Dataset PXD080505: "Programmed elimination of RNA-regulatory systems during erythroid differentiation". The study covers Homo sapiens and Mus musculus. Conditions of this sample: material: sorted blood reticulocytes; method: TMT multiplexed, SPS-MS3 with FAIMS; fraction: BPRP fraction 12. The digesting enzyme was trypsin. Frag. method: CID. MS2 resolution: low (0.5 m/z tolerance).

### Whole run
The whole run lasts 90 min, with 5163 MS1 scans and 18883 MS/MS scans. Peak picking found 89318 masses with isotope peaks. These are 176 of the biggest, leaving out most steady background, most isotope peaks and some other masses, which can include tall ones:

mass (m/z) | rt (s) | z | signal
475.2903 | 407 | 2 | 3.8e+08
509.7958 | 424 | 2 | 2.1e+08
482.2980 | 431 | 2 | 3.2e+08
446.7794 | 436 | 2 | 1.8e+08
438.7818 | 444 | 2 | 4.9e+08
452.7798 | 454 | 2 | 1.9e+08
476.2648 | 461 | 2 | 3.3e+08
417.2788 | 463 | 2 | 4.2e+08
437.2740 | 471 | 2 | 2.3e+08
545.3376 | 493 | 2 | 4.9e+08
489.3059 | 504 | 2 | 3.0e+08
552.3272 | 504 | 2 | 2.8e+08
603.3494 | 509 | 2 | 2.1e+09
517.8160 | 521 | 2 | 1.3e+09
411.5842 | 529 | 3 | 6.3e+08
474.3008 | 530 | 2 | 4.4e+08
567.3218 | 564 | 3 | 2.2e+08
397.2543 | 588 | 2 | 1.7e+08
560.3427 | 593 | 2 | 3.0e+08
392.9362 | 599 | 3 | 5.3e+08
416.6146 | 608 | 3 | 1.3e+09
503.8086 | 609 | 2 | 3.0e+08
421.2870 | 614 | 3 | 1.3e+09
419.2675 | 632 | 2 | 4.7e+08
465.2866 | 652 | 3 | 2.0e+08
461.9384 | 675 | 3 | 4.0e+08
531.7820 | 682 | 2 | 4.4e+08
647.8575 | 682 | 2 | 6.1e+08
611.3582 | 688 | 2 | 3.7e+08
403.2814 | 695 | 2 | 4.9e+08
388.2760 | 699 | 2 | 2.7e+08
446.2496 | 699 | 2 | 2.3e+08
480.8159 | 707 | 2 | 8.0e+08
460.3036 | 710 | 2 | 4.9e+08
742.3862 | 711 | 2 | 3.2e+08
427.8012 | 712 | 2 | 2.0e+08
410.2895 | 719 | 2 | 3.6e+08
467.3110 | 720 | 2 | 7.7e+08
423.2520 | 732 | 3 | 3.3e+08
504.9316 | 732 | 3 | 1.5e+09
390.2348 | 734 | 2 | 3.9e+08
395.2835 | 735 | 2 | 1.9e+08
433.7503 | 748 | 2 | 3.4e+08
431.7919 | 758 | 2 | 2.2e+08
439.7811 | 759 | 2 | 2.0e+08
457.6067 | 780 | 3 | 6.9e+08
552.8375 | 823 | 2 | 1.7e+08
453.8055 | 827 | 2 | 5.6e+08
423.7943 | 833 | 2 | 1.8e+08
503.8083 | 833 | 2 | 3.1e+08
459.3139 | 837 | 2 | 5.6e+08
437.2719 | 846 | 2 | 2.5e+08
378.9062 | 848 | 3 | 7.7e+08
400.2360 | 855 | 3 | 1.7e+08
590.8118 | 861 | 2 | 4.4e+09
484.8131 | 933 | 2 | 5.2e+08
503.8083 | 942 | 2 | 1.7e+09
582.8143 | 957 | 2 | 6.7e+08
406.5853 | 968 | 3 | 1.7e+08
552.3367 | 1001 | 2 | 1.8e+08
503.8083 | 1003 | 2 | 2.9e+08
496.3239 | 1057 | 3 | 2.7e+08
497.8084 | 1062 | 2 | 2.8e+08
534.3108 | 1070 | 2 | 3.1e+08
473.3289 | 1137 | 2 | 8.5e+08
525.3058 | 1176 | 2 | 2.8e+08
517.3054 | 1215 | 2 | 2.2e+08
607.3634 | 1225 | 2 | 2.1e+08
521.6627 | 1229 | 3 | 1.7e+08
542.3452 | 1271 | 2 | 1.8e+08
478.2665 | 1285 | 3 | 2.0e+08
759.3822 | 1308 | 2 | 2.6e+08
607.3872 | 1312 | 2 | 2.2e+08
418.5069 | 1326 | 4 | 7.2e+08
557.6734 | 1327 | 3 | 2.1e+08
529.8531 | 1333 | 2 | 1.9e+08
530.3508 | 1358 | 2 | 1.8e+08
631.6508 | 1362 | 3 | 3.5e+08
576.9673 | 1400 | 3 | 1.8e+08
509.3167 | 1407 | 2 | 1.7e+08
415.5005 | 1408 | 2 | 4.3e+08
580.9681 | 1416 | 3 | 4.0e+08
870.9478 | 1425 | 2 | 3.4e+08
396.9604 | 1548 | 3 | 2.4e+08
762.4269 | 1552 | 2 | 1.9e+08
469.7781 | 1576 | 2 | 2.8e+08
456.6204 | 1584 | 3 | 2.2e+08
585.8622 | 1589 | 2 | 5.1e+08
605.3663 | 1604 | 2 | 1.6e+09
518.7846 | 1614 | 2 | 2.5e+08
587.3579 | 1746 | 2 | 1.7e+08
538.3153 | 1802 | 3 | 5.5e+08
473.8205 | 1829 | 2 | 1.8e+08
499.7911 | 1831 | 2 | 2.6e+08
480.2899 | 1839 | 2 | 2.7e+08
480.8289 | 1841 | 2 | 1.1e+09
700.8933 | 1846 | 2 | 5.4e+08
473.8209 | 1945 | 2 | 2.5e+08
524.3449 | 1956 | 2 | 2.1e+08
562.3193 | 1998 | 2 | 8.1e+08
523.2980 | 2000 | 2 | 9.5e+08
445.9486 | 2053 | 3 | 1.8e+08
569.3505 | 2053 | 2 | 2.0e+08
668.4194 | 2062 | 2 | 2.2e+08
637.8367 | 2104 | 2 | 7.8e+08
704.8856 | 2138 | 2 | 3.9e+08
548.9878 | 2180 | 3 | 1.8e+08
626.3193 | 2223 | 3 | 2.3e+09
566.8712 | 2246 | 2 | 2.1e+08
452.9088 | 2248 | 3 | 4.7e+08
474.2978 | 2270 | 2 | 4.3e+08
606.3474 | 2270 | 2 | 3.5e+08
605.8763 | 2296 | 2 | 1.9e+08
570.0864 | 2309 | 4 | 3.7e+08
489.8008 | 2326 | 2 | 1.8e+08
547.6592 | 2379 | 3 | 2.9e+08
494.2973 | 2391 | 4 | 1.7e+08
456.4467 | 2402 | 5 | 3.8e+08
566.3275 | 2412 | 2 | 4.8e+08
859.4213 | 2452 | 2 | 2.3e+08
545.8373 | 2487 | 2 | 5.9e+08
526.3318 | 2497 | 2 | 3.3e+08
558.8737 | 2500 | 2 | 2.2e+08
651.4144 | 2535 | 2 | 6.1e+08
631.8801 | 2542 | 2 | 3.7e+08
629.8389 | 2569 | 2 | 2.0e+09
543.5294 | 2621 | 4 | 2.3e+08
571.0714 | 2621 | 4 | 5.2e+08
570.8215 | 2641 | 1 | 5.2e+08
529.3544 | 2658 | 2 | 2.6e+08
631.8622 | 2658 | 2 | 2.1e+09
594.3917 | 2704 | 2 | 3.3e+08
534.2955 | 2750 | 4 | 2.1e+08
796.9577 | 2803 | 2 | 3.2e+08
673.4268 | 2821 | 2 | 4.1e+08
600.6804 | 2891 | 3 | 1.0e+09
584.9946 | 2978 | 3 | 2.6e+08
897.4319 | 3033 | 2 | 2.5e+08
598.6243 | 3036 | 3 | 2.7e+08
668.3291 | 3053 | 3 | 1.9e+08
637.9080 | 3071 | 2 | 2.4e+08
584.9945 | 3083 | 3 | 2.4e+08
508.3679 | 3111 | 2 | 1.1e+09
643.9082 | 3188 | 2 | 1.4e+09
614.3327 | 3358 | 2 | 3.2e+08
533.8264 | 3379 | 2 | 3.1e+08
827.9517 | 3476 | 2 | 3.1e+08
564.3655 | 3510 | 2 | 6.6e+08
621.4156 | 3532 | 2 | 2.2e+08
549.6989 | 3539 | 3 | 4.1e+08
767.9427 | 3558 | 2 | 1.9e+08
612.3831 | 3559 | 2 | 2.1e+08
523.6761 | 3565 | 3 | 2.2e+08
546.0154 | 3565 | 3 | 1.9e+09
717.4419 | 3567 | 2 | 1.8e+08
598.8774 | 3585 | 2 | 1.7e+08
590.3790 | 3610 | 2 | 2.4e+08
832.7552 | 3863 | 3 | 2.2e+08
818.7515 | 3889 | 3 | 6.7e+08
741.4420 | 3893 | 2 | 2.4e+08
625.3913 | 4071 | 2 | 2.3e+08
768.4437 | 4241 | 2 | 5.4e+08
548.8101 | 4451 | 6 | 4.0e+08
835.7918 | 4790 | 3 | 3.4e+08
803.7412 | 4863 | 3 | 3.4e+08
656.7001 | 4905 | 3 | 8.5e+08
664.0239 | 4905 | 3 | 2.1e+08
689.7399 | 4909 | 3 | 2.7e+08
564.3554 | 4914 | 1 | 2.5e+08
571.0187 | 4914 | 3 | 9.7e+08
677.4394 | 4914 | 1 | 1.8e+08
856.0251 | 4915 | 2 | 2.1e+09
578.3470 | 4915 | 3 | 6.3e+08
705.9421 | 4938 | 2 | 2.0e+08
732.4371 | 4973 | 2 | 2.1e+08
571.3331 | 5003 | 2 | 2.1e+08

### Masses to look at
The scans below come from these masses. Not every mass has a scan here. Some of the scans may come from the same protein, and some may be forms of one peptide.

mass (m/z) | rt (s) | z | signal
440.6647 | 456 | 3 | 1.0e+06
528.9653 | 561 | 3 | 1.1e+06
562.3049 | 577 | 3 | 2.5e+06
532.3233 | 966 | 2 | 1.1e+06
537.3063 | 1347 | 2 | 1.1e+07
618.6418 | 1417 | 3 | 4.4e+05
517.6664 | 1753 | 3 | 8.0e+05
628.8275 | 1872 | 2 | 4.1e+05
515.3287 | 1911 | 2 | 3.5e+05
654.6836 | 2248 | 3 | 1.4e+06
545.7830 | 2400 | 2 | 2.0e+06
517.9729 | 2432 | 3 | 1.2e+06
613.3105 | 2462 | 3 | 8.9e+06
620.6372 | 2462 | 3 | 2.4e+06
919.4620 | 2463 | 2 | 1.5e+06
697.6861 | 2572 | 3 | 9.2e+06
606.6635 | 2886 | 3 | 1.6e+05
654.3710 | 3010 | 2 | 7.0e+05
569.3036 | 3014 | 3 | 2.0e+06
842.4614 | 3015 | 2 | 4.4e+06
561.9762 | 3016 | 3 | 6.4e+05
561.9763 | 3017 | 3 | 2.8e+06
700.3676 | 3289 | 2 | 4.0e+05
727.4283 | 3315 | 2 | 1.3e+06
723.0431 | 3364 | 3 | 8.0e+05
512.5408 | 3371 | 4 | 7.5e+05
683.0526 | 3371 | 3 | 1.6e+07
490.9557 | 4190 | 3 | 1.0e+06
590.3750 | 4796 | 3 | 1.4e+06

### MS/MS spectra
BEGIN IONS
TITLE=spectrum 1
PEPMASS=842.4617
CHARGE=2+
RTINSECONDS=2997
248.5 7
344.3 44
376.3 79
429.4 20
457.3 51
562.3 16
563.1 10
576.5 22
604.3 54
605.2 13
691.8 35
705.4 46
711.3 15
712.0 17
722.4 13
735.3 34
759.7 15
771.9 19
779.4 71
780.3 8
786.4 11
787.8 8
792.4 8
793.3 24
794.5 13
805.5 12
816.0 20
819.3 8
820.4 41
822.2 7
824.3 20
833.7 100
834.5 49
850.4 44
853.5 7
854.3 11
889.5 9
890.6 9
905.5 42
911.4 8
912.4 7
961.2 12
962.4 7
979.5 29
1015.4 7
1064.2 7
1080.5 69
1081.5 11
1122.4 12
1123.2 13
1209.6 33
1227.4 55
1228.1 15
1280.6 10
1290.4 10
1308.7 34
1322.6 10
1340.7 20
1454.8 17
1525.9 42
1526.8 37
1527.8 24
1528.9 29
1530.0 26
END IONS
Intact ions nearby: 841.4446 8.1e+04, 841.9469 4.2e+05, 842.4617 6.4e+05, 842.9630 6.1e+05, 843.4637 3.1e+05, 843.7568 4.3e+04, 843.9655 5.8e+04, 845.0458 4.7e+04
Explained peaks: y1 +K[TMT6plex] 376.3 | y3 +SV 562.3 | y4 +C[Carbamidomethyl] 722.4 | y5 +G 779.4 | y6 +A 850.4 | y7 +E 979.5 | y8 +T 1080.5 | y9 +F 1227.4 | y10 +L 1340.7 | b1 +[TMT6plex]-N 344.3 | b2 +L 457.3 | b3 +F 604.3 | b4 +T 705.4 | b6 +EA 905.5 | b8 +GC[Carbamidomethyl] 1122.4 | b9 +S 1209.6 | b10 +V 1308.7 | a2 429.4 | a10 1280.6 | precursor-H2O^2+ 833.7 | b3 M+1 605.2 | y5 M+1 780.3 | y8 M+1 1081.5
What it could be:
* [TMT6plex]-NLFTEAGC[Carbamidomethyl]SVK[TMT6plex] 99%
Protein: Isoform 2 of Polypyrimidine tract-binding protein 3 (Ptbp3, Q8BHD7-2) (or a close relative)

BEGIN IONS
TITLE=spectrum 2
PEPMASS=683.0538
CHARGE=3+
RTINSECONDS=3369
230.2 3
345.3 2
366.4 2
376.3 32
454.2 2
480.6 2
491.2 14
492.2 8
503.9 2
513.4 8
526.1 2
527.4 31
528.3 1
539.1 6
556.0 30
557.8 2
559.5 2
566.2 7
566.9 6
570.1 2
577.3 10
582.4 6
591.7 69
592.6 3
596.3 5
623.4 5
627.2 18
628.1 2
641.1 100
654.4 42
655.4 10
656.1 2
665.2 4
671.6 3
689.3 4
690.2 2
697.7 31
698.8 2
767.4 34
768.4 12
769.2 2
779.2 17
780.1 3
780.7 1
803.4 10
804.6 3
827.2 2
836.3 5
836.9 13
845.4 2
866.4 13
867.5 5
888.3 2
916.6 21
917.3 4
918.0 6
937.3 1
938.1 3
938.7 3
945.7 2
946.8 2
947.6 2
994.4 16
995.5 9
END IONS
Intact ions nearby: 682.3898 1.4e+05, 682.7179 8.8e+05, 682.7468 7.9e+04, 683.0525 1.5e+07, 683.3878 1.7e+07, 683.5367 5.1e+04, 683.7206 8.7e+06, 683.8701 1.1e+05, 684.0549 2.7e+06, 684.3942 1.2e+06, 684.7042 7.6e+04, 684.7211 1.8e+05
Explained peaks: y1 +K[TMT6plex] 376.3 | y2 +D 491.2 | y3 +Y 654.4 | y4 +L 767.4 | y5 +V 866.4 | y7 +GA 994.4 | b4 689.3 | b5 +N 803.4 | b6 +I 916.6 | b7^2+ +H 527.4 | b8^2+ +G 556.0 | b9^2+ +A 591.7 | b10^2+ +V 641.1 | b11^2+ +L 697.7 | b12^2+ +Y 779.2 | b13^2+ +D 836.9 | y3 M+1 655.4 | b4 M+1 690.2 | y4 M+1 768.4 | b5 M+1 804.6 | y5 M+1 867.5 | y7 M+1 995.5
What it could be:
* [TMT6plex]-C[Carbamidomethyl]SIVNIHGAVLYDK[TMT6plex] 99%
Protein: Interferon-stimulated gene 20 kDa protein (Isg20, Q9JL16)

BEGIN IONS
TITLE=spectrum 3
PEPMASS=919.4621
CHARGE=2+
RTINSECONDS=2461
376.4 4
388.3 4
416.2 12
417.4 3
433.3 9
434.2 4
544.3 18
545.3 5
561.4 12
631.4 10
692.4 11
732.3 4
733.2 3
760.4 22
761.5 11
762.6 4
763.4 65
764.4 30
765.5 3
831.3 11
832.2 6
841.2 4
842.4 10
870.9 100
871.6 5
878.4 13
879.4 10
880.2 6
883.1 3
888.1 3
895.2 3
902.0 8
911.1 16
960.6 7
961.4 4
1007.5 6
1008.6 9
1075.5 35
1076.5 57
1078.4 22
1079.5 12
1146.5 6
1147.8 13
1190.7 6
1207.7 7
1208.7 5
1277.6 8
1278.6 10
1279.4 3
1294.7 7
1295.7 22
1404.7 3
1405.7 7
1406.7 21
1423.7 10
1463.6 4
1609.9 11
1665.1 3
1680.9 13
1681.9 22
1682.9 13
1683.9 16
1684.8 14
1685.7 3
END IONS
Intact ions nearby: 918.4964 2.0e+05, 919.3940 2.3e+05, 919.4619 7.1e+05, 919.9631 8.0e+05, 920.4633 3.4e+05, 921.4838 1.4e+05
Explained peaks: y1 +K[TMT6plex] 376.4 | y2 +G 433.3 | y3 +Q 561.4 | y4 +M 692.4 | y5 +A 763.4 | y6 +D 878.4 | y7 +E 1007.5 | y8 +A 1078.4 | y9 +E 1207.7 | y10 +S 1294.7 | b1 +[TMT6plex]-W 416.2 | b2 +Q 544.3 | b3 +S 631.4 | b4 +E 760.4 | b5 +A 831.3 | b6 +E 960.6 | b7 +D 1075.5 | b8 +A 1146.5 | b9 +M 1277.6 | y9-NH3 1190.7 | y11-H2O 1404.7 | a1 388.3 | a4 732.3 | b1 M+1 417.4 | y2 M+1 434.2 | b2 M+1 545.3 | b4 M+1 761.5 | y5 M+1 764.4 | b5 M+1 832.2 | b6 M+1 961.4 | y8 M+1 1079.5 | y9 M+1 1208.7
What it could be:
* [TMT6plex]-WQSEAEDAMQGK[TMT6plex] 99%
Protein: HECT domain E3 ubiquitin protein ligase 4 (Hectd4, E9Q2E4)

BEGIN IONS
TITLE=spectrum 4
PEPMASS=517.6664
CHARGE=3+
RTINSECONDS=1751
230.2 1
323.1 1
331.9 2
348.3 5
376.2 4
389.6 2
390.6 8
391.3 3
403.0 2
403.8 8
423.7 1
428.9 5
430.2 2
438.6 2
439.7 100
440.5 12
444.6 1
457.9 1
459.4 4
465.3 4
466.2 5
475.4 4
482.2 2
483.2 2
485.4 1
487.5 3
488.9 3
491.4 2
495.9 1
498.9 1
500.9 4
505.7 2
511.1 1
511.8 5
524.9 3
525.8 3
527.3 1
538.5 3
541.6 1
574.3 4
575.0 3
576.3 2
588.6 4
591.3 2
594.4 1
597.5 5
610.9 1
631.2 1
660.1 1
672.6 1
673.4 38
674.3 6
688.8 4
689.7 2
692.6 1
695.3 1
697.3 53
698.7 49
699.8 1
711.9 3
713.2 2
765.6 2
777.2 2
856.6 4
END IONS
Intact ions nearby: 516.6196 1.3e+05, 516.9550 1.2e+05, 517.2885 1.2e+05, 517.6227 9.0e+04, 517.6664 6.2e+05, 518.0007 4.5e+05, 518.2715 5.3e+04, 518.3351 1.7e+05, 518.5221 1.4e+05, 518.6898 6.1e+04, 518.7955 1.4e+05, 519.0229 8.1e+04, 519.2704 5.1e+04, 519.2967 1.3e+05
Explained peaks: no ion series assigned
What it could be: none found

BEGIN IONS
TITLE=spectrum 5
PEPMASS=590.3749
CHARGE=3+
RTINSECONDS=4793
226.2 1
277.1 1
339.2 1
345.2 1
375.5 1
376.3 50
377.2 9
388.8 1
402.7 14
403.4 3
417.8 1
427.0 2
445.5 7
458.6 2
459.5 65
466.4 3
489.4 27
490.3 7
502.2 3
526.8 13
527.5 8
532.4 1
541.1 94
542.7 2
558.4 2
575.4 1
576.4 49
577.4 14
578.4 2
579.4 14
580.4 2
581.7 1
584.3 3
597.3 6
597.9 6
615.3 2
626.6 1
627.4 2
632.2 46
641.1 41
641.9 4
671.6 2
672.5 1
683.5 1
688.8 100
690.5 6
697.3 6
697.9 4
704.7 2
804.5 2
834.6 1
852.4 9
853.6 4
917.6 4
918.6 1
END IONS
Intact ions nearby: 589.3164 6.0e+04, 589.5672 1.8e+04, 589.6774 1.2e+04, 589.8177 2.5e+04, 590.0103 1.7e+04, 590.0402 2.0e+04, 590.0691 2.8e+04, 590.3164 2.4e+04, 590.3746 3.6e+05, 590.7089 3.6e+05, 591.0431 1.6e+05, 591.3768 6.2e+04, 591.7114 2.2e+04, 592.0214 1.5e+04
Explained peaks: y1 +K[TMT6plex] 376.3 | y2 +I 489.4 | y3 +S 576.4 | y5 +YL 852.4 | y5^2+ 427.0 | b2 +[TMT6plex]-VH 466.4 | b3 +I 579.4 | b6 +PGA 804.5 | b6^2+ 402.7 | b7 +I 917.6 | b7^2+ 459.5 | b8^2+ +Y 541.1 | b10^2+ +LS 641.1 | b11^2+ +I 697.9 | y3-H2O 558.4 | b10-H2O^2+ 632.2 | y1 M+1 377.2 | y2 M+1 490.3 | y3 M+1 577.4 | b3 M+1 580.4 | y5 M+1 853.6 | b7 M+1 918.6
What it could be:
* [TMT6plex]-VHIPGAIYLSIK[TMT6plex] 99%
Protein: Zinc finger ZZ-type and EF-hand domain-containing protein 1 (Zzef1, Q5SSH7)

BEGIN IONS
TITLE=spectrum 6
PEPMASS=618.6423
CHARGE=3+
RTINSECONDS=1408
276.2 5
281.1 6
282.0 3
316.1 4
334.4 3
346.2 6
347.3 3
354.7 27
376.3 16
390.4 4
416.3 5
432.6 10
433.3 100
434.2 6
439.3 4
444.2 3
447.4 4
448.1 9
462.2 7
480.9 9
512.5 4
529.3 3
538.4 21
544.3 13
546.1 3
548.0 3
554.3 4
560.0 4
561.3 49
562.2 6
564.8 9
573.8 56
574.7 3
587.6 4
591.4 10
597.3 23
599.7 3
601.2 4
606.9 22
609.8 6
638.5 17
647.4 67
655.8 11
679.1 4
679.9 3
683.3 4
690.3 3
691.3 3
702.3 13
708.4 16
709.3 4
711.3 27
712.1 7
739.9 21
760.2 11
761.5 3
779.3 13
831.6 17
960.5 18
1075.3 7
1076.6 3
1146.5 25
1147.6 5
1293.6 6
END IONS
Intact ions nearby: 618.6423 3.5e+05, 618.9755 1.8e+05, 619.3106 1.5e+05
Relative to scan 3, the neutral mass is about 16.00 Da heavier. Shared peaks include scan 3's b2, b6, b8, y1, y2 and y3. Shifted by that mass: that scan's b9 to 1293.6, y4 to 708.4, y5 to 779.3.
Explained peaks: y1 +K[TMT6plex] 376.3 | y2 +G 433.3 | y3 +Q 561.3 | y4 +M[Oxidation] 708.4 | y4^2+ 354.7 | y5 +A 779.3 | y6^2+ +D 448.1 | y8^2+ +AE 548.0 | y10^2+ +SE 655.8 | b2 +[TMT6plex]-WQ 544.3 | b6 960.5 | b6^2+ 480.9 | b7^2+ +D 538.4 | b8 +A 1146.5 | b8^2+ 573.8 | b9 +M[Oxidation] 1293.6 | b9^2+ 647.4 | b11^2+ +QG 739.9 | b7-H2O^2+ 529.3 | b8-H2O^2+ 564.8 | b9-H2O^2+ 638.5 | b10-H2O^2+ 702.3 | y2 M+1 434.2 | y3 M+1 562.2 | y4 M+1 709.3 | b8 M+1 1147.6
What it could be:
* [TMT6plex]-WQSEAEDAM[Oxidation]QGK[TMT6plex] 99%
Protein: HECT domain E3 ubiquitin protein ligase 4 (Hectd4, E9Q2E4)

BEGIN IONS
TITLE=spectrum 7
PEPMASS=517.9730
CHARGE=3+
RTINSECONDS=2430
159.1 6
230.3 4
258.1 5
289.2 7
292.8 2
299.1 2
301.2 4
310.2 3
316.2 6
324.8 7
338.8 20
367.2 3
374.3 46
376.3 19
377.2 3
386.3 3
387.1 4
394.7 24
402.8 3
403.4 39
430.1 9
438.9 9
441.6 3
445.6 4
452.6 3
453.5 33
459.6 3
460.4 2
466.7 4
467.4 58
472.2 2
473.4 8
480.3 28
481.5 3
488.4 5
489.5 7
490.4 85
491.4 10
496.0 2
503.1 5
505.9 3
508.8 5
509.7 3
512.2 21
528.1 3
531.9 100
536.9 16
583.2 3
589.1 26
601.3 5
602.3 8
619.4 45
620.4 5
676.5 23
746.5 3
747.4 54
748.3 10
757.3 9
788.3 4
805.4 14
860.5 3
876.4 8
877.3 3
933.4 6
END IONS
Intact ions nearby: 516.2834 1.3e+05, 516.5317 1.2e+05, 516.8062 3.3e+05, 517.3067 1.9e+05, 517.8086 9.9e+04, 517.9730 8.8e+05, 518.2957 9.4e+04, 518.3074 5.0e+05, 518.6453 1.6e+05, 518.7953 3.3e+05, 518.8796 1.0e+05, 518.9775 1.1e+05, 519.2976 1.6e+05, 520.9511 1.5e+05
Explained peaks: y1 +K[TMT6plex] 376.3 | y2 +N 490.4 | y3 +E 619.4 | y3^2+ 310.2 | y4 +W 805.4 | y4^2+ 403.4 | y5 +A 876.4 | y5^2+ 438.9 | y6^2+ +V 488.4 | y7^2+ +P 536.9 | b1 +[TMT6plex]-H 367.2 | b2 +I 480.3 | b3^2+ +P 289.2 | b4 +V 676.5 | b4^2+ 338.8 | b5 +A 747.4 | b5^2+ 374.3 | b6^2+ +W 467.4 | b7^2+ +E 531.9 | b8^2+ +N 589.1 | y2-NH3 473.4 | y3-H2O 601.3 | y3-NH3 602.3 | y4-NH3^2+ or y4-H2O^2+ 394.7 | precursor-H2O^3+ 512.2 | imm(W) 159.1 | y1 M+1 377.2 | b2 M+1 481.5 | y2 M+1 491.4 | y3 M+1 620.4 | b5 M+1 748.3 | y5 M+1 877.3
What it could be:
* [TMT6plex]-HIPVAWENK[TMT6plex] 99%
Protein: HECT domain E3 ubiquitin protein ligase 4 (Hectd4, E9Q2E4)

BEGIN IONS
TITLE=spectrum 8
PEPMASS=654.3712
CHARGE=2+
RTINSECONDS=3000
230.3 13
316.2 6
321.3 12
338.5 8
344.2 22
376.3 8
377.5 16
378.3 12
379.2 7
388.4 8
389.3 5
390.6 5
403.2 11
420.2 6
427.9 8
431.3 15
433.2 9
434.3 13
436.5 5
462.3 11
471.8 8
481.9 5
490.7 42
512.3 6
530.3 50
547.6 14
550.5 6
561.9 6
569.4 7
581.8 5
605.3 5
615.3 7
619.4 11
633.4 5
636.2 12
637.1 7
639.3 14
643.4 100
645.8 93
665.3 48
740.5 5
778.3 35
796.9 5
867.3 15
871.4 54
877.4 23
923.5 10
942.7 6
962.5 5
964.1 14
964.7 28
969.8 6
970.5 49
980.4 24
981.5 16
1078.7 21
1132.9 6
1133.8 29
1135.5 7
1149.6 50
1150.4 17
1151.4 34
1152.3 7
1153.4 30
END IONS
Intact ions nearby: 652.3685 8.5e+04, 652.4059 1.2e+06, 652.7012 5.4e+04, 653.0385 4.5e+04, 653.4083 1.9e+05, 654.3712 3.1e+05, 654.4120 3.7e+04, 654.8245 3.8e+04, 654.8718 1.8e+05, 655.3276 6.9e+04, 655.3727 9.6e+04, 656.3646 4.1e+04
Explained peaks: y5 665.3 | y6 +L 778.3 | y7 +V 877.4 | y8 +S 964.7 | b1 +[TMT6plex]-N 344.2 | b2 +S 431.3 | b3 +V 530.3 | b4 +L 643.4 | b5 +P 740.5 | b6 +M 871.4 | b7 +V 970.5 | b8 +Y 1133.8 | y2-NH3 321.3 | y3-NH3 420.2 | b3-H2O 512.3 | a1 316.2 | a2 403.2
What it could be:
* [TMT6plex]-NSVLPMVYR 99%
Protein: SCY1-like protein 2 (Scyl2, Q8CFE4)

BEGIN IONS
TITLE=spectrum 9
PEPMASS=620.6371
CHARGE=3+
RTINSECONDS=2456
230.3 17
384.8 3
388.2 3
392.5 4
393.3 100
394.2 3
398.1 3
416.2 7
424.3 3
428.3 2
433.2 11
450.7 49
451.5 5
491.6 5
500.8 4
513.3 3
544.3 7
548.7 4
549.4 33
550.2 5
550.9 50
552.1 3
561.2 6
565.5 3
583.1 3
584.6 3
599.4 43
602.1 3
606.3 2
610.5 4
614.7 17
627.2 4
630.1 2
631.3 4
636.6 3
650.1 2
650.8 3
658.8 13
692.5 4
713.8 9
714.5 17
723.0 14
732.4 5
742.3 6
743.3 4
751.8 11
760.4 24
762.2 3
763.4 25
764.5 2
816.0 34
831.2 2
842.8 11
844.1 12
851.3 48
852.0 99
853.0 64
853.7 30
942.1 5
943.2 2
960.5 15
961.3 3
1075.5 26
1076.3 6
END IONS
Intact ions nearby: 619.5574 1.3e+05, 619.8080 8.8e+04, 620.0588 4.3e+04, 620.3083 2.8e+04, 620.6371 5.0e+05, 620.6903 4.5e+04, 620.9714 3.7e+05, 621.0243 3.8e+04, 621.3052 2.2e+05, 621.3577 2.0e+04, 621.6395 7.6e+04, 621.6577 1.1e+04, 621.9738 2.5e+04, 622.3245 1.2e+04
Against scan 3, the neutral mass is about 21.98 Da heavier. Shared peaks include scan 3's b3, b4, b6, y2, y3, y4 and y5.
Explained peaks: y2 +GK[TMT6plex] 433.2 | y3 +Q 561.2 | y4 +M 692.5 | y5 +A 763.4 | y6^2+ +D[Cation:Na] 450.7 | y8^2+ +AE 550.9 | y10^2+ +SE 658.8 | y11^2+ +Q 723.0 | b3 +[TMT6plex]-WQS 631.3 | b4 +E 760.4 | b6 +AE 960.5 | b7^2+ +D[Cation:Na] 549.4 | b10^2+ +AMQ 714.5 | y11-H2O^2+ 713.8 | b4-H2O 742.3 | a1 388.2 | a4 732.4 | precursor-H2O^3+ 614.7 | y5 M+1 764.5 | b6 M+1 961.3
What it could be:
* [TMT6plex]-WQSEAEDAMQGK[TMT6plex], carrying a sodium ion in place of a proton (+21.982 Da) at an undetermined site 90%
Protein: HECT domain E3 ubiquitin protein ligase 4 (Hectd4, E9Q2E4)

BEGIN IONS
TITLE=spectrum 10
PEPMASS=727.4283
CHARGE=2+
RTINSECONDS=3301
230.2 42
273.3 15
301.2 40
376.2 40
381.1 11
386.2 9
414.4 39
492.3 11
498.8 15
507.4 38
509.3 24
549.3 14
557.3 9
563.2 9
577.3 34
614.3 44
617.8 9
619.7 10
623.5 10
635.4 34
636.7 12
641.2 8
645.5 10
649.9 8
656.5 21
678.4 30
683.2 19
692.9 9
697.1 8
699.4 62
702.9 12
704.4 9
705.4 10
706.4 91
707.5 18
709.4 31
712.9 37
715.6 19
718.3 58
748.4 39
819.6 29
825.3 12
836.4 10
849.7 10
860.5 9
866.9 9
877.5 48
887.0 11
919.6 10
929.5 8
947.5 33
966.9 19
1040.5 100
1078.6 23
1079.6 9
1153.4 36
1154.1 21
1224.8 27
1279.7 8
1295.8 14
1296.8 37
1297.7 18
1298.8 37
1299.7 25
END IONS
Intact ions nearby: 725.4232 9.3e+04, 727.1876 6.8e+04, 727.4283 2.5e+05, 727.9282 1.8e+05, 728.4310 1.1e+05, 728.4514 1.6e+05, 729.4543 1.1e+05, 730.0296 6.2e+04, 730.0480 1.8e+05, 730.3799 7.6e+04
Explained peaks: y1 +K[TMT6plex] 376.2 | y2 +M 507.4 | y3 +Q 635.4 | y4 +L 748.4 | y5 +E 877.5 | y6 +Y 1040.5 | y7 +I 1153.4 | b1 +[TMT6plex]-A 301.2 | b2 +I 414.4 | b3 +Y 577.3 | b4 +E 706.4 | b6 +LQ 947.5 | b7 +M 1078.6 | b6-H2O 929.5 | a1 273.3 | a2 386.2 | a3 549.3 | precursor-H2O^2+ 718.3 | b4 M+1 707.5 | b7 M+1 1079.6
What it could be:
* [TMT6plex]-AIYELQMK[TMT6plex] 99%
Protein: Zinc finger ZZ-type and EF-hand domain-containing protein 1 (Zzef1, Q5SSH7)

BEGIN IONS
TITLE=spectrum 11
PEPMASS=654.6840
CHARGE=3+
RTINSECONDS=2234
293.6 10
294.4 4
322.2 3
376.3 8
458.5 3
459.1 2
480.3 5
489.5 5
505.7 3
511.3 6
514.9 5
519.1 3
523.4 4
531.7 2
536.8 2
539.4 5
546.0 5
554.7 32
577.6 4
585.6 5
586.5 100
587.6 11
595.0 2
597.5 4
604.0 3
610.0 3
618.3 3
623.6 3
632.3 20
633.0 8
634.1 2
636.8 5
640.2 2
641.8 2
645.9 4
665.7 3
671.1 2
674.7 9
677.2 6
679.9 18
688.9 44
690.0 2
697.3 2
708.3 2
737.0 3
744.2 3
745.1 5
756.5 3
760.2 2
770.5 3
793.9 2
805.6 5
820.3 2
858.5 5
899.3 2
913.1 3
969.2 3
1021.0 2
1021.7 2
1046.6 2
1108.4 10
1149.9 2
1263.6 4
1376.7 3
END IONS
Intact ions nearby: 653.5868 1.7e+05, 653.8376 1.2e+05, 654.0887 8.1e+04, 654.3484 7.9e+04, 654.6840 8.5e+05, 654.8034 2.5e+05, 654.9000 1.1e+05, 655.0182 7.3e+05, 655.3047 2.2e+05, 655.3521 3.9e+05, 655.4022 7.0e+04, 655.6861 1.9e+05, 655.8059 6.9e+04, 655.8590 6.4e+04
Explained peaks: y1 +K[TMT6plex] 376.3 | y2 +L 489.5 | y3 +P 586.5 | y3^2+ 293.6 | y9^2+ 610.0 | y12^2+ +QAA 745.1 | b6 858.5 | b7^2+ +T 480.3 | b8 +S 1046.6 | b9^2+ +C[Carbamidomethyl] 604.0 | b10 +G 1263.6 | b10^2+ 632.3 | b11 +L 1376.7 | b11^2+ 688.9 | b8-H2O^2+ 514.9 | b11-H2O^2+ 679.9 | y3 M+1 587.6
What it could be:
* [TMT6plex]-EDQAANTSC[Carbamidomethyl]GLPLK[TMT6plex] 99%
Protein: HECT domain E3 ubiquitin protein ligase 4 (Hectd4, E9Q2E4)

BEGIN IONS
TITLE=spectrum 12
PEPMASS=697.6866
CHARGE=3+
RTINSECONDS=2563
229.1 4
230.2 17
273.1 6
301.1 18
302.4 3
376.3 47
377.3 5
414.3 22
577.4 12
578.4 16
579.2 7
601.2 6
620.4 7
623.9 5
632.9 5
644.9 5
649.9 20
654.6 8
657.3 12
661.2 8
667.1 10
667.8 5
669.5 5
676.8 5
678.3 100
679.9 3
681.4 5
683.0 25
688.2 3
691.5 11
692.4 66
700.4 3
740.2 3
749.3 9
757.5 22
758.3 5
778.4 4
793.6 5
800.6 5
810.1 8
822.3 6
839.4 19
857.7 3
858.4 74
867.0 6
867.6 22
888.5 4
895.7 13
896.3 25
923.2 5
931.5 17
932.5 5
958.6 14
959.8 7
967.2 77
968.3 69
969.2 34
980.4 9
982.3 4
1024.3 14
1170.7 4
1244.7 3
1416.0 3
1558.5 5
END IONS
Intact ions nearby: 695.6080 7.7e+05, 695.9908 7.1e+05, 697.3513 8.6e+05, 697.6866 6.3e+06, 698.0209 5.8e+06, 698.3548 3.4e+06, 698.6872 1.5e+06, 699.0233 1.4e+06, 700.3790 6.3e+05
Explained peaks: y1 +K[TMT6plex] 376.3 | y3 +SD 578.4 | y8^2+ 601.2 | y9^2+ +P 649.9 | y10^2+ +T 700.4 | y12^2+ +YD 839.4 | y13^2+ +I 896.3 | b1 +[TMT6plex]-A 301.1 | b2 +I 414.3 | b3 +Y 577.4 | b4 +D 692.4 | b11^2+ 757.5 | b13^2+ +SD 858.4 | y10-H2O^2+ 691.5 | y1 M+1 377.3 | y3 M+1 579.2
What it could be:
* [TMT6plex]-AIYDTPC[Carbamidomethyl]IQAESDK[TMT6plex] with a sodium ion in place of a proton (+21.982 Da) (unlocalised) 90%
Protein: 26S proteasome non-ATPase regulatory subunit 12 (Psmd12, Q9D8W5)

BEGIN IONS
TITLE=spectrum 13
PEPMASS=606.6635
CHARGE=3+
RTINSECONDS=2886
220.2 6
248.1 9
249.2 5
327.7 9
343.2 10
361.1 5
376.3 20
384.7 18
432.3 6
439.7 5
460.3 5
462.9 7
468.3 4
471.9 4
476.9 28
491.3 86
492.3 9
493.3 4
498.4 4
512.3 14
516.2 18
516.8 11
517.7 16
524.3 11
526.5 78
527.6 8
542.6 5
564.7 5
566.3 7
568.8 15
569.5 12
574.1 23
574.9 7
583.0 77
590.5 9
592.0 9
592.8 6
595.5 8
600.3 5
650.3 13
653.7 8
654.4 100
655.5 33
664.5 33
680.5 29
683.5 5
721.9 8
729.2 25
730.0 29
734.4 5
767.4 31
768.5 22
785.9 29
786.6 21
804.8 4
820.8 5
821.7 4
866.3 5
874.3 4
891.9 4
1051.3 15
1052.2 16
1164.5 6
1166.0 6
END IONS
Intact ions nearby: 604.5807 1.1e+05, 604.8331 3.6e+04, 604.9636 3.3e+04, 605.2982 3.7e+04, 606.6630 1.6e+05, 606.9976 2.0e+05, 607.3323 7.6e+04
Against scan 2, this peptide measures about 229.17 Da lighter. Shared peaks include that scan's y1, y2, y3, y4 and y5. Moved by the same mass, divided by the ion's charge: scan 2's b9^2+ to 476.9, b10^2+ to 526.5, b11^2+ to 583.0, b12^2+ to 664.5, b13^2+ to 721.9.
Explained peaks: y1 +K[TMT6plex] 376.3 | y2 +D 491.3 | y3 +Y 654.4 | y3^2+ 327.7 | y4 +L 767.4 | y5 +V 866.3 | y8^2+ +HGA 566.3 | y12^2+ 785.9 | y12^3+ 524.3 | b2 +C[Carbamidomethyl]S 248.1 | b3 +I 361.1 | b9^2+ 476.9 | b10 +V 1051.3 | b10^2+ 526.5 | b11 +L 1164.5 | b11^2+ 583.0 | b12^2+ +Y 664.5 | b13^2+ +D 721.9 | b3-H2O 343.2 | b10-NH3^2+ or b10-H2O^2+ 517.7 | b5 or b11-H2O^2+ 574.1 | y2 M+1 492.3 | y3 M+1 655.5
What it could be:
* C[Carbamidomethyl]SIVNIHGAVLYDK[TMT6plex] 99%
Protein: Interferon-stimulated gene 20 kDa protein (Isg20, Q9JL16)

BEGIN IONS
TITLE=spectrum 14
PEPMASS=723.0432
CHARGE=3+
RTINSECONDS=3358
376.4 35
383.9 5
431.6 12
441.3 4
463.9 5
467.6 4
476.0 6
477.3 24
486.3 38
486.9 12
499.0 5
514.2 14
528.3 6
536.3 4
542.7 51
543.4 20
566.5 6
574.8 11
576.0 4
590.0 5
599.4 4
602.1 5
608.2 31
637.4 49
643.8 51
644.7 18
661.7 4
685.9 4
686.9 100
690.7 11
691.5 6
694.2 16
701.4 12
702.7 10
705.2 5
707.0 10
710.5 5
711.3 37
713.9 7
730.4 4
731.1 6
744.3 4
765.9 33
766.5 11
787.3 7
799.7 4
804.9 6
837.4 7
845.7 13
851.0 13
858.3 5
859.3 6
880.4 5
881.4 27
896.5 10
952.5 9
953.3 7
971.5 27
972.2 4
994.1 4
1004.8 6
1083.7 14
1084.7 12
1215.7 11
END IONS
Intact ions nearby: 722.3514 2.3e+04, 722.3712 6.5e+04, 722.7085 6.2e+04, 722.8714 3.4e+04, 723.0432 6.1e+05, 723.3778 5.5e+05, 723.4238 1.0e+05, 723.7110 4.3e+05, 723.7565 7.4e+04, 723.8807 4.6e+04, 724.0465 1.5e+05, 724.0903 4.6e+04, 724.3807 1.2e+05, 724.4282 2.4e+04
Explained peaks: y1 +K[TMT6plex] 376.4 | y2 +T 477.3 | y3 +C[Carbamidomethyl] 637.4 | y4 +E 766.5 | y5 +D 881.4 | y5^2+ 441.3 | y6 +A 952.5 | y7 +M 1083.7 | y10^2+ +ALL 690.7 | b3 +[TMT6plex]-NAV 514.2 | b6 +SGE 787.3 | b8 +AL 971.5 | b9^2+ +L 542.7 | b10 +M 1215.7 | b10^2+ 608.2 | b11^2+ +A 643.8 | b12^2+ +D 701.4 | b13^2+ +E 765.9 | b15^2+ +C[Carbamidomethyl]T 896.5 | b8^2+ or a3 486.3 | y6 M+1 953.3
What it could be:
* [TMT6plex]-NAVSGEALLMADEC[Carbamidomethyl]TK[TMT6plex] 99%
Protein: Kelch-like protein 25 (Klhl25, Q8R2P1)

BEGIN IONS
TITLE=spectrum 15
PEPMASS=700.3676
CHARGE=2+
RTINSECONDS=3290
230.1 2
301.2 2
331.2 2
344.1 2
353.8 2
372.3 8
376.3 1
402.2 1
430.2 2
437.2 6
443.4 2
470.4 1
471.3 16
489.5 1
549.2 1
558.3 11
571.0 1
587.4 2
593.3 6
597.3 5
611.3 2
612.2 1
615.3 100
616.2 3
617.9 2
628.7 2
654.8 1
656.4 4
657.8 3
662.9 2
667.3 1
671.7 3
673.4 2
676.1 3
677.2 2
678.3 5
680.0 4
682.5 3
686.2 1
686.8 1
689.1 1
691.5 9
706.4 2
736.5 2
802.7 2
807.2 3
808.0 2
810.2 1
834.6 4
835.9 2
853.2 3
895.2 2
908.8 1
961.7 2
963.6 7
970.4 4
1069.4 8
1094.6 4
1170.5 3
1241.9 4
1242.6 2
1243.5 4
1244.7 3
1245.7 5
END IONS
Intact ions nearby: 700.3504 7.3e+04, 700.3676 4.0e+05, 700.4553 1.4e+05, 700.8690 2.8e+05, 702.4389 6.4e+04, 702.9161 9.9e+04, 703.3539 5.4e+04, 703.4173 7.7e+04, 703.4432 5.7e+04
Explained peaks: y3 +MMR 437.2 | y6 +LQE 807.2 | y7 +Y 970.4 | y8 +V 1069.4 | b1 +[TMT6plex]-T 331.2 | b3 +VY 593.3 | b5 +LQ 834.6 | b6 +E 963.6 | b7 +M 1094.6 | a4 678.3 | precursor-H2O^2+ 691.5
What it could be:
* [TMT6plex]-TVYLQEMMR 99%
Protein: Probable ATP-dependent RNA helicase DDX20 (Ddx20, Q9JJY4)

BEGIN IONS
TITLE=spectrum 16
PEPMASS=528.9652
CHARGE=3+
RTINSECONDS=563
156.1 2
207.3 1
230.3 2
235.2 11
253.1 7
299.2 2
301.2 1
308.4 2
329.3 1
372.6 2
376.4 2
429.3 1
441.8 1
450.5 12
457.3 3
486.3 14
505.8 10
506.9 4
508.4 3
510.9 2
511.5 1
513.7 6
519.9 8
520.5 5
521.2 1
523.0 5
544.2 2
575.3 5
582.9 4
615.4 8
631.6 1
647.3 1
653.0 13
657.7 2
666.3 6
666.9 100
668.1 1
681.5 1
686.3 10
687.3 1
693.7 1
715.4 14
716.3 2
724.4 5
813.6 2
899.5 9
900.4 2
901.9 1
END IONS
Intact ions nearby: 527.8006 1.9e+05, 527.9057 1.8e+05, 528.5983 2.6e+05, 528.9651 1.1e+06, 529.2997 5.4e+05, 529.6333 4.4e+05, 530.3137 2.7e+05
Explained peaks: y2 +PH 253.1 | y6 575.3 | y9 +PAR 899.5 | y9^2+ 450.5 | y10^2+ +A 486.3 | b2 +[TMT6plex]-VQ 457.3 | b3 +S 544.2 | b4 +A 615.4 | b5 +A 686.3 | b8^2+ +PAR 505.8 | b10^2+ +PG 582.9 | b12^2+ +PA 666.9 | b13^2+ +P 715.4 | y2-H2O 235.2 | precursor-H2O^3+ 523.0 | b5 M+1 687.3 | y9 M+1 900.4
What it could be:
* [TMT6plex]-VQSAAPARPGPAPH 99%
Protein: Eukaryotic translation initiation factor 4 gamma 1 (Eif4g1, Q6NZJ6)

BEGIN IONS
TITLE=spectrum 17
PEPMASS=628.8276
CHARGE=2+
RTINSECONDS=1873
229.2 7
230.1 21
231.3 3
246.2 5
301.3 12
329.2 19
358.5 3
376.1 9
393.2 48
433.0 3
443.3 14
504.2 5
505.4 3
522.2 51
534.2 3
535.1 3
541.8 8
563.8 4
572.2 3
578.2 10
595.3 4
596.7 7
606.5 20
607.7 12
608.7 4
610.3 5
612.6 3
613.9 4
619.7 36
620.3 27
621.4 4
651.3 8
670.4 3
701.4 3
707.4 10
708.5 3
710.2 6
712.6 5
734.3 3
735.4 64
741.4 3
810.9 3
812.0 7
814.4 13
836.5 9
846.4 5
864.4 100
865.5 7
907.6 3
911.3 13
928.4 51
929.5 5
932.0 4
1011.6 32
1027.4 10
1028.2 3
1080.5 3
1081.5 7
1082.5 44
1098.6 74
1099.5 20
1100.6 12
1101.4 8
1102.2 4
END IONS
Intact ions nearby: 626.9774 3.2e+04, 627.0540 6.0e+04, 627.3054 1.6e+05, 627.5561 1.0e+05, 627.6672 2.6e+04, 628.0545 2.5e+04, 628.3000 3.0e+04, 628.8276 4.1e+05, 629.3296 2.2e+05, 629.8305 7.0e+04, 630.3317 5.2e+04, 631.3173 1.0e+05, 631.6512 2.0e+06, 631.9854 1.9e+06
Explained peaks: y2 +AR 246.2 | y3 +F 393.2 | y4 +E 522.2 | y5 +E 651.3 | y6 +Y 814.4 | y7 +N 928.4 | b1 +[TMT6plex]-V 329.2 | b2 +N 443.3 | b3 +Y 606.5 | b4 +E 735.4 | b5 +E 864.4 | b6 +F 1011.6 | b7 +A 1082.5 | y2-NH3 229.2 | y3-NH3 376.1 | y4-H2O 504.2 | y7-NH3 911.3 | b5-H2O 846.4 | a1 301.3 | a3 578.2 | a4 707.4 | a5 836.5 | precursor-H2O^2+ 619.7 | b5 M+1 865.5 | y7 M+1 929.5
What it could be:
* [TMT6plex]-VNYEEFAR 99%
Protein: Calmodulin-like protein 5 (CALML5, Q9NZT1, Homo sapiens), a common contaminant

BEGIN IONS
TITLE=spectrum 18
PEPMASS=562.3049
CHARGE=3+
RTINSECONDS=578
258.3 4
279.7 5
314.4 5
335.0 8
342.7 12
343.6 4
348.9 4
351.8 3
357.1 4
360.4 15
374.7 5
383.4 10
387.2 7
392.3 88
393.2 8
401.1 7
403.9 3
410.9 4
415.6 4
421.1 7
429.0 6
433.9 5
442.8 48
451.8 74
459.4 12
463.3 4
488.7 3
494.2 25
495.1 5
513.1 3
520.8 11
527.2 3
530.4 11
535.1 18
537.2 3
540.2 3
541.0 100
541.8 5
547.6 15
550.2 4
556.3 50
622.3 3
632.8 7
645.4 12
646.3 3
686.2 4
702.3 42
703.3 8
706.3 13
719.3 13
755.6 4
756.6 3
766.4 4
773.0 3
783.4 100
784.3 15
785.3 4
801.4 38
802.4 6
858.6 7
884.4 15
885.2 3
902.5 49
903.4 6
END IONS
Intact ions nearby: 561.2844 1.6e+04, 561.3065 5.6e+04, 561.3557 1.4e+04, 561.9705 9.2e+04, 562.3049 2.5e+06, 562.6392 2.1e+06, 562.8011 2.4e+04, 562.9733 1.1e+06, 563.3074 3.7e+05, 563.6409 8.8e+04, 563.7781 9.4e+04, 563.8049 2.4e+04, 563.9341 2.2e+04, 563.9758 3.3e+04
Explained peaks: y5 686.2 | y6 +P 783.4 | y6^2+ 392.3 | y7 +T 884.4 | y7^2+ 442.8 | y9^2+ +GV 520.8 | b4 645.4 | b5 +G 702.3 | b6 +V 801.4 | b7 +T 902.5 | b7^2+ 451.8 | b10^2+ +PQH 632.8 | b11^2+ +M[Oxidation] 706.3 | a3 530.4 | precursor-H2O^3+ 556.3 | b4 M+1 646.3 | b5 M+1 703.3 | y6 M+1 784.3 | b6 M+1 802.4 | y7 M+1 885.2 | b7 M+1 903.4
What it could be:
* [TMT6plex]-TQVSGVTPQHM[Oxidation]VR 99%
Protein: Interferon-stimulated gene 20 kDa protein (Isg20, Q9JL16)

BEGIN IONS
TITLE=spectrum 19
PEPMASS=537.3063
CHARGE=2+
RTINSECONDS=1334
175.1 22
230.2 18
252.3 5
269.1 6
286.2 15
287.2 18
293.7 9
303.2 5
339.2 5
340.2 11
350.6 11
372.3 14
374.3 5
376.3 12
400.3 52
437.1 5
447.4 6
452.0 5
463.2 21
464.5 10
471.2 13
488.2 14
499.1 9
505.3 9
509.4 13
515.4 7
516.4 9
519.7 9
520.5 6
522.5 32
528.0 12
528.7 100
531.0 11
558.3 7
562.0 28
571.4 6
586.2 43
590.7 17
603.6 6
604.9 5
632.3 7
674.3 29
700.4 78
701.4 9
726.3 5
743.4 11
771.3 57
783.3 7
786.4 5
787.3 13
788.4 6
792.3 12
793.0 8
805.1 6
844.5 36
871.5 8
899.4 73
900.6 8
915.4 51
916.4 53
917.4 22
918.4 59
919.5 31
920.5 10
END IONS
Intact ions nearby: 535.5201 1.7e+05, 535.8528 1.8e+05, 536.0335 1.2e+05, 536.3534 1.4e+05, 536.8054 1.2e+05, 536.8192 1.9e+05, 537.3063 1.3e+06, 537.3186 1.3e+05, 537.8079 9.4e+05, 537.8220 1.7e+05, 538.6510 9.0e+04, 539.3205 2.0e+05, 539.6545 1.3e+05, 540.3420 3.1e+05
Explained peaks: y1 +R 175.1 | y2 +Q 303.2 | y3 +A 374.3 | y4 +N 488.2 | y5 +W 674.3 | y6 +L 787.3 | b1 +[TMT6plex]-G 287.2 | b2 +L 400.3 | b3 +W 586.2 | b4 +N 700.4 | b5 +A 771.3 | b6 +Q 899.4 | y4-NH3 471.2 | a2 372.3 | a3 558.3 | a5 743.4 | a6 871.5 | precursor-H2O^2+ 528.7 | b4 M+1 701.4 | y6 M+1 788.4 | b6 M+1 900.6
What it could be:
* [TMT6plex]-GLWNAQR 99%
Protein: HECT domain E3 ubiquitin protein ligase 4 (Hectd4, E9Q2E4)

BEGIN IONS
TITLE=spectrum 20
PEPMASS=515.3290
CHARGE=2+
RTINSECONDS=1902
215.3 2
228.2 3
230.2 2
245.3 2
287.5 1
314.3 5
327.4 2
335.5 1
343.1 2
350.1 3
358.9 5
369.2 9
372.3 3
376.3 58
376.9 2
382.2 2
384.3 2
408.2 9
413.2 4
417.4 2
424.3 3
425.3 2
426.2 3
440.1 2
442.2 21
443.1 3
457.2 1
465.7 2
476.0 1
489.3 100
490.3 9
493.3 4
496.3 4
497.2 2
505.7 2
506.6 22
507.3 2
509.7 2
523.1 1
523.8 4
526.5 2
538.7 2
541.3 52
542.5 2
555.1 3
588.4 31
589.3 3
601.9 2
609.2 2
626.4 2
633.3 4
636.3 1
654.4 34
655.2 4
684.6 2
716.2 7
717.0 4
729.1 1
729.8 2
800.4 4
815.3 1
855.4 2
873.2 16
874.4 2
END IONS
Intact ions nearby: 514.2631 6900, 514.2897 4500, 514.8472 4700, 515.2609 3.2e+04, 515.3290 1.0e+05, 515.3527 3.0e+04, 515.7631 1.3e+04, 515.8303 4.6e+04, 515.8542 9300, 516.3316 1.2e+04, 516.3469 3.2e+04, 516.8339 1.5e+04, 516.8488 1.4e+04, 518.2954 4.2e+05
Explained peaks: y1 +K[TMT6plex] 376.3 | y2 +L 489.3 | y3 +V 588.4 | y4^2+ +Q 358.9 | y5^2+ +V 408.2 | b2 +VD 215.3 | b3 +V 314.3 | b4 +Q 442.2 | b5 +V 541.3 | b6 +L 654.4 | b4-H2O 424.3 | precursor-H2O^2+ 506.6 | b4 M+1 443.1 | y2 M+1 490.3 | b5 M+1 542.5 | y3 M+1 589.3 | b6 M+1 655.2
What it could be:
* VDVQVLK[TMT6plex] 99%
Protein: Eukaryotic translation initiation factor 4 gamma 1 (Eif4g1, Q6NZJ6)

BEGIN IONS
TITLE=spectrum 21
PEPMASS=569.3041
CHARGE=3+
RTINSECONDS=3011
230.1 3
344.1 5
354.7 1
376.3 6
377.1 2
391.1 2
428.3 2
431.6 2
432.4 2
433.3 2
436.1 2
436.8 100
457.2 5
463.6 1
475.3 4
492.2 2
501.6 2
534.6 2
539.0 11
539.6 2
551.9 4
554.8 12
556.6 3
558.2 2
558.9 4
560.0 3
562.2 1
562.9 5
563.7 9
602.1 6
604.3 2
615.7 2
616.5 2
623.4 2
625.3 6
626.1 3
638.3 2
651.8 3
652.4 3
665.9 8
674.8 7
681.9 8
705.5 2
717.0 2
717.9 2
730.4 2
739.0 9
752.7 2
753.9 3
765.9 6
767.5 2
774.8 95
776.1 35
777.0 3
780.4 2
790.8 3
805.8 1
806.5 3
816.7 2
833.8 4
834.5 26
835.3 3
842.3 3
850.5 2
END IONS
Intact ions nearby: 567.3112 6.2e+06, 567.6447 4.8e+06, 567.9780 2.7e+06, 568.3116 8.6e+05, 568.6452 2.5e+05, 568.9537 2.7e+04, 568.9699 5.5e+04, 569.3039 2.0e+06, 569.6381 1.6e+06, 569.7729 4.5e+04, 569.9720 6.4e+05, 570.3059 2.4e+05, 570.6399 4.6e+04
Explained peaks: y1 +K[TMT6plex] 376.3 | y2 +V 475.3 | y6 850.5 | y8^2+ +TE[Cation:Na] 551.9 | y9^2+ +F 625.3 | y10^2+ +L 681.9 | b1 +[TMT6plex]-N 344.1 | y1 M+1 377.1
What it could be:
* [TMT6plex]-NLFTEAGC[Carbamidomethyl]SVK[TMT6plex] with a sodium ion in place of a proton (+21.982 Da); the site is not settled 40%
Protein: Isoform 2 of Polypyrimidine tract-binding protein 3 (Ptbp3, Q8BHD7-2) (or a close relative), if the peptide is right

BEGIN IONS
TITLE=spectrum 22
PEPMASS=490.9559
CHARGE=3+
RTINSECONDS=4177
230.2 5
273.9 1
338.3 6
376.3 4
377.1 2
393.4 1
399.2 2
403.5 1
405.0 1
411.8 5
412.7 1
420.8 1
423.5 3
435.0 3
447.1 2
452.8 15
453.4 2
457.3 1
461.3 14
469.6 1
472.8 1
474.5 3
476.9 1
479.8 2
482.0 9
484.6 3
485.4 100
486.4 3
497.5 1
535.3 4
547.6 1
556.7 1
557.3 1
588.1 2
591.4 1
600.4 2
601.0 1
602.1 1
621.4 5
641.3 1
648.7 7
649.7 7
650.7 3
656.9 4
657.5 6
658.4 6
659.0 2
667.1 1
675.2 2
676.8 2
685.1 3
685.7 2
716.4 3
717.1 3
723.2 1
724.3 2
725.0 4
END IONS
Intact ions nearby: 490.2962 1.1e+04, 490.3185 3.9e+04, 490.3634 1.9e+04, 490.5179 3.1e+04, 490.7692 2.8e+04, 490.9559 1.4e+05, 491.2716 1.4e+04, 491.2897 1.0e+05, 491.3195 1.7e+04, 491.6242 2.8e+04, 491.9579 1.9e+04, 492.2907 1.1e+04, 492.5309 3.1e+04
Explained peaks: no ion series assigned
What it could be: unidentified

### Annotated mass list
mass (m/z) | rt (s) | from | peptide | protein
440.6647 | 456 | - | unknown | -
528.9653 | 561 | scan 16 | [TMT6plex]-VQSAAPARPGPAPH | Eif4g1
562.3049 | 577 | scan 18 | [TMT6plex]-TQVSGVTPQHM[Oxidation]VR | Isg20
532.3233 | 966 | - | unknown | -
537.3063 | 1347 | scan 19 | [TMT6plex]-GLWNAQR | Hectd4
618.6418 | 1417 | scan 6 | [TMT6plex]-WQSEAEDAM[Oxidation]QGK[TMT6plex] | Hectd4
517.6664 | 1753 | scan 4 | unknown | -
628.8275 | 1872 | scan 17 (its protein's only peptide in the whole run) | [TMT6plex]-VNYEEFAR | CALML5 of Homo sapiens, a contaminant (rests on one peptide)
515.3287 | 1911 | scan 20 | VDVQVLK[TMT6plex] | Eif4g1
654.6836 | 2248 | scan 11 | [TMT6plex]-EDQAANTSC[Carbamidomethyl]GLPLK[TMT6plex] | Hectd4
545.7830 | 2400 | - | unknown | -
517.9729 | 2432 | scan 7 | [TMT6plex]-HIPVAWENK[TMT6plex] | Hectd4
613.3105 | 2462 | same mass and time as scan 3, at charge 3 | [TMT6plex]-WQSEAEDAMQGK[TMT6plex] | Hectd4
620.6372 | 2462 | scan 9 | [TMT6plex]-WQSEAEDAMQGK[TMT6plex] with a sodium ion in place of a proton (+21.982 Da) (unlocalised) | Hectd4
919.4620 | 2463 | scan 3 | [TMT6plex]-WQSEAEDAMQGK[TMT6plex] | Hectd4
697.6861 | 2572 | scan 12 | [TMT6plex]-AIYDTPC[Carbamidomethyl]IQAESDK[TMT6plex], carrying a sodium ion in place of a proton (+21.982 Da) at an undetermined site | Psmd12
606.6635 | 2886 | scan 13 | C[Carbamidomethyl]SIVNIHGAVLYDK[TMT6plex] | Isg20
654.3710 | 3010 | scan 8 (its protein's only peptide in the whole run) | [TMT6plex]-NSVLPMVYR | Scyl2 (rests on one peptide)
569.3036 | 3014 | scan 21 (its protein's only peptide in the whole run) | [TMT6plex]-NLFTEAGC[Carbamidomethyl]SVK[TMT6plex] with a sodium ion in place of a proton (+21.982 Da) (unlocalised) (only a guess) | Ptbp3 (or a close relative), if the peptide is right (rests on one peptide)
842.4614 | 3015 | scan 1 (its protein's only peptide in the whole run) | [TMT6plex]-NLFTEAGC[Carbamidomethyl]SVK[TMT6plex] | Ptbp3 (or a close relative) (rests on one peptide)
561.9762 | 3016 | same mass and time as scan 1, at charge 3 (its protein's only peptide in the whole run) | [TMT6plex]-NLFTEAGC[Carbamidomethyl]SVK[TMT6plex] | Ptbp3 (or a close relative) (rests on one peptide)
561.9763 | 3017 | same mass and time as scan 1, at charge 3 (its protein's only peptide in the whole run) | [TMT6plex]-NLFTEAGC[Carbamidomethyl]SVK[TMT6plex] | Ptbp3 (or a close relative) (rests on one peptide)
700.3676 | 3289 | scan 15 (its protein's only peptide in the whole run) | [TMT6plex]-TVYLQEMMR | Ddx20 (rests on one peptide)
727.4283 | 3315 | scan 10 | [TMT6plex]-AIYELQMK[TMT6plex] | Zzef1
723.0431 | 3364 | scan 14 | [TMT6plex]-NAVSGEALLMADEC[Carbamidomethyl]TK[TMT6plex] | Klhl25
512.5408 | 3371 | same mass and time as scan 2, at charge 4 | [TMT6plex]-C[Carbamidomethyl]SIVNIHGAVLYDK[TMT6plex] | Isg20
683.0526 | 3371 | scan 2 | [TMT6plex]-C[Carbamidomethyl]SIVNIHGAVLYDK[TMT6plex] | Isg20
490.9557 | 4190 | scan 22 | unknown | -
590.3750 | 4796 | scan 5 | [TMT6plex]-VHIPGAIYLSIK[TMT6plex] | Zzef1

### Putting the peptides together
- Scans 2, 13 and 18: 2 peptides of Interferon-stimulated gene 20 kDa protein (Isg20, Q9JL16). These scans cover residues 28-41 and 54-66 of its 300 residues.
- Scans 3, 6, 7, 9, 11 and 19: 4 peptides of HECT domain E3 ubiquitin protein ligase 4 (Hectd4, E9Q2E4). These scans cover residues 102-108, 509-522, 1391-1402 and 4230-4238 of its 4418 residues.
- Scans 5 and 10: 2 peptides of Zinc finger ZZ-type and EF-hand domain-containing protein 1 (Zzef1, Q5SSH7). These scans cover residues 2446-2453 and 2681-2692 of its 2924 residues.
- Scans 16 and 20: 2 peptides of Eukaryotic translation initiation factor 4 gamma 1 (Eif4g1, Q6NZJ6). These scans cover residues 73-86 and 1499-1505 of its 1600 residues.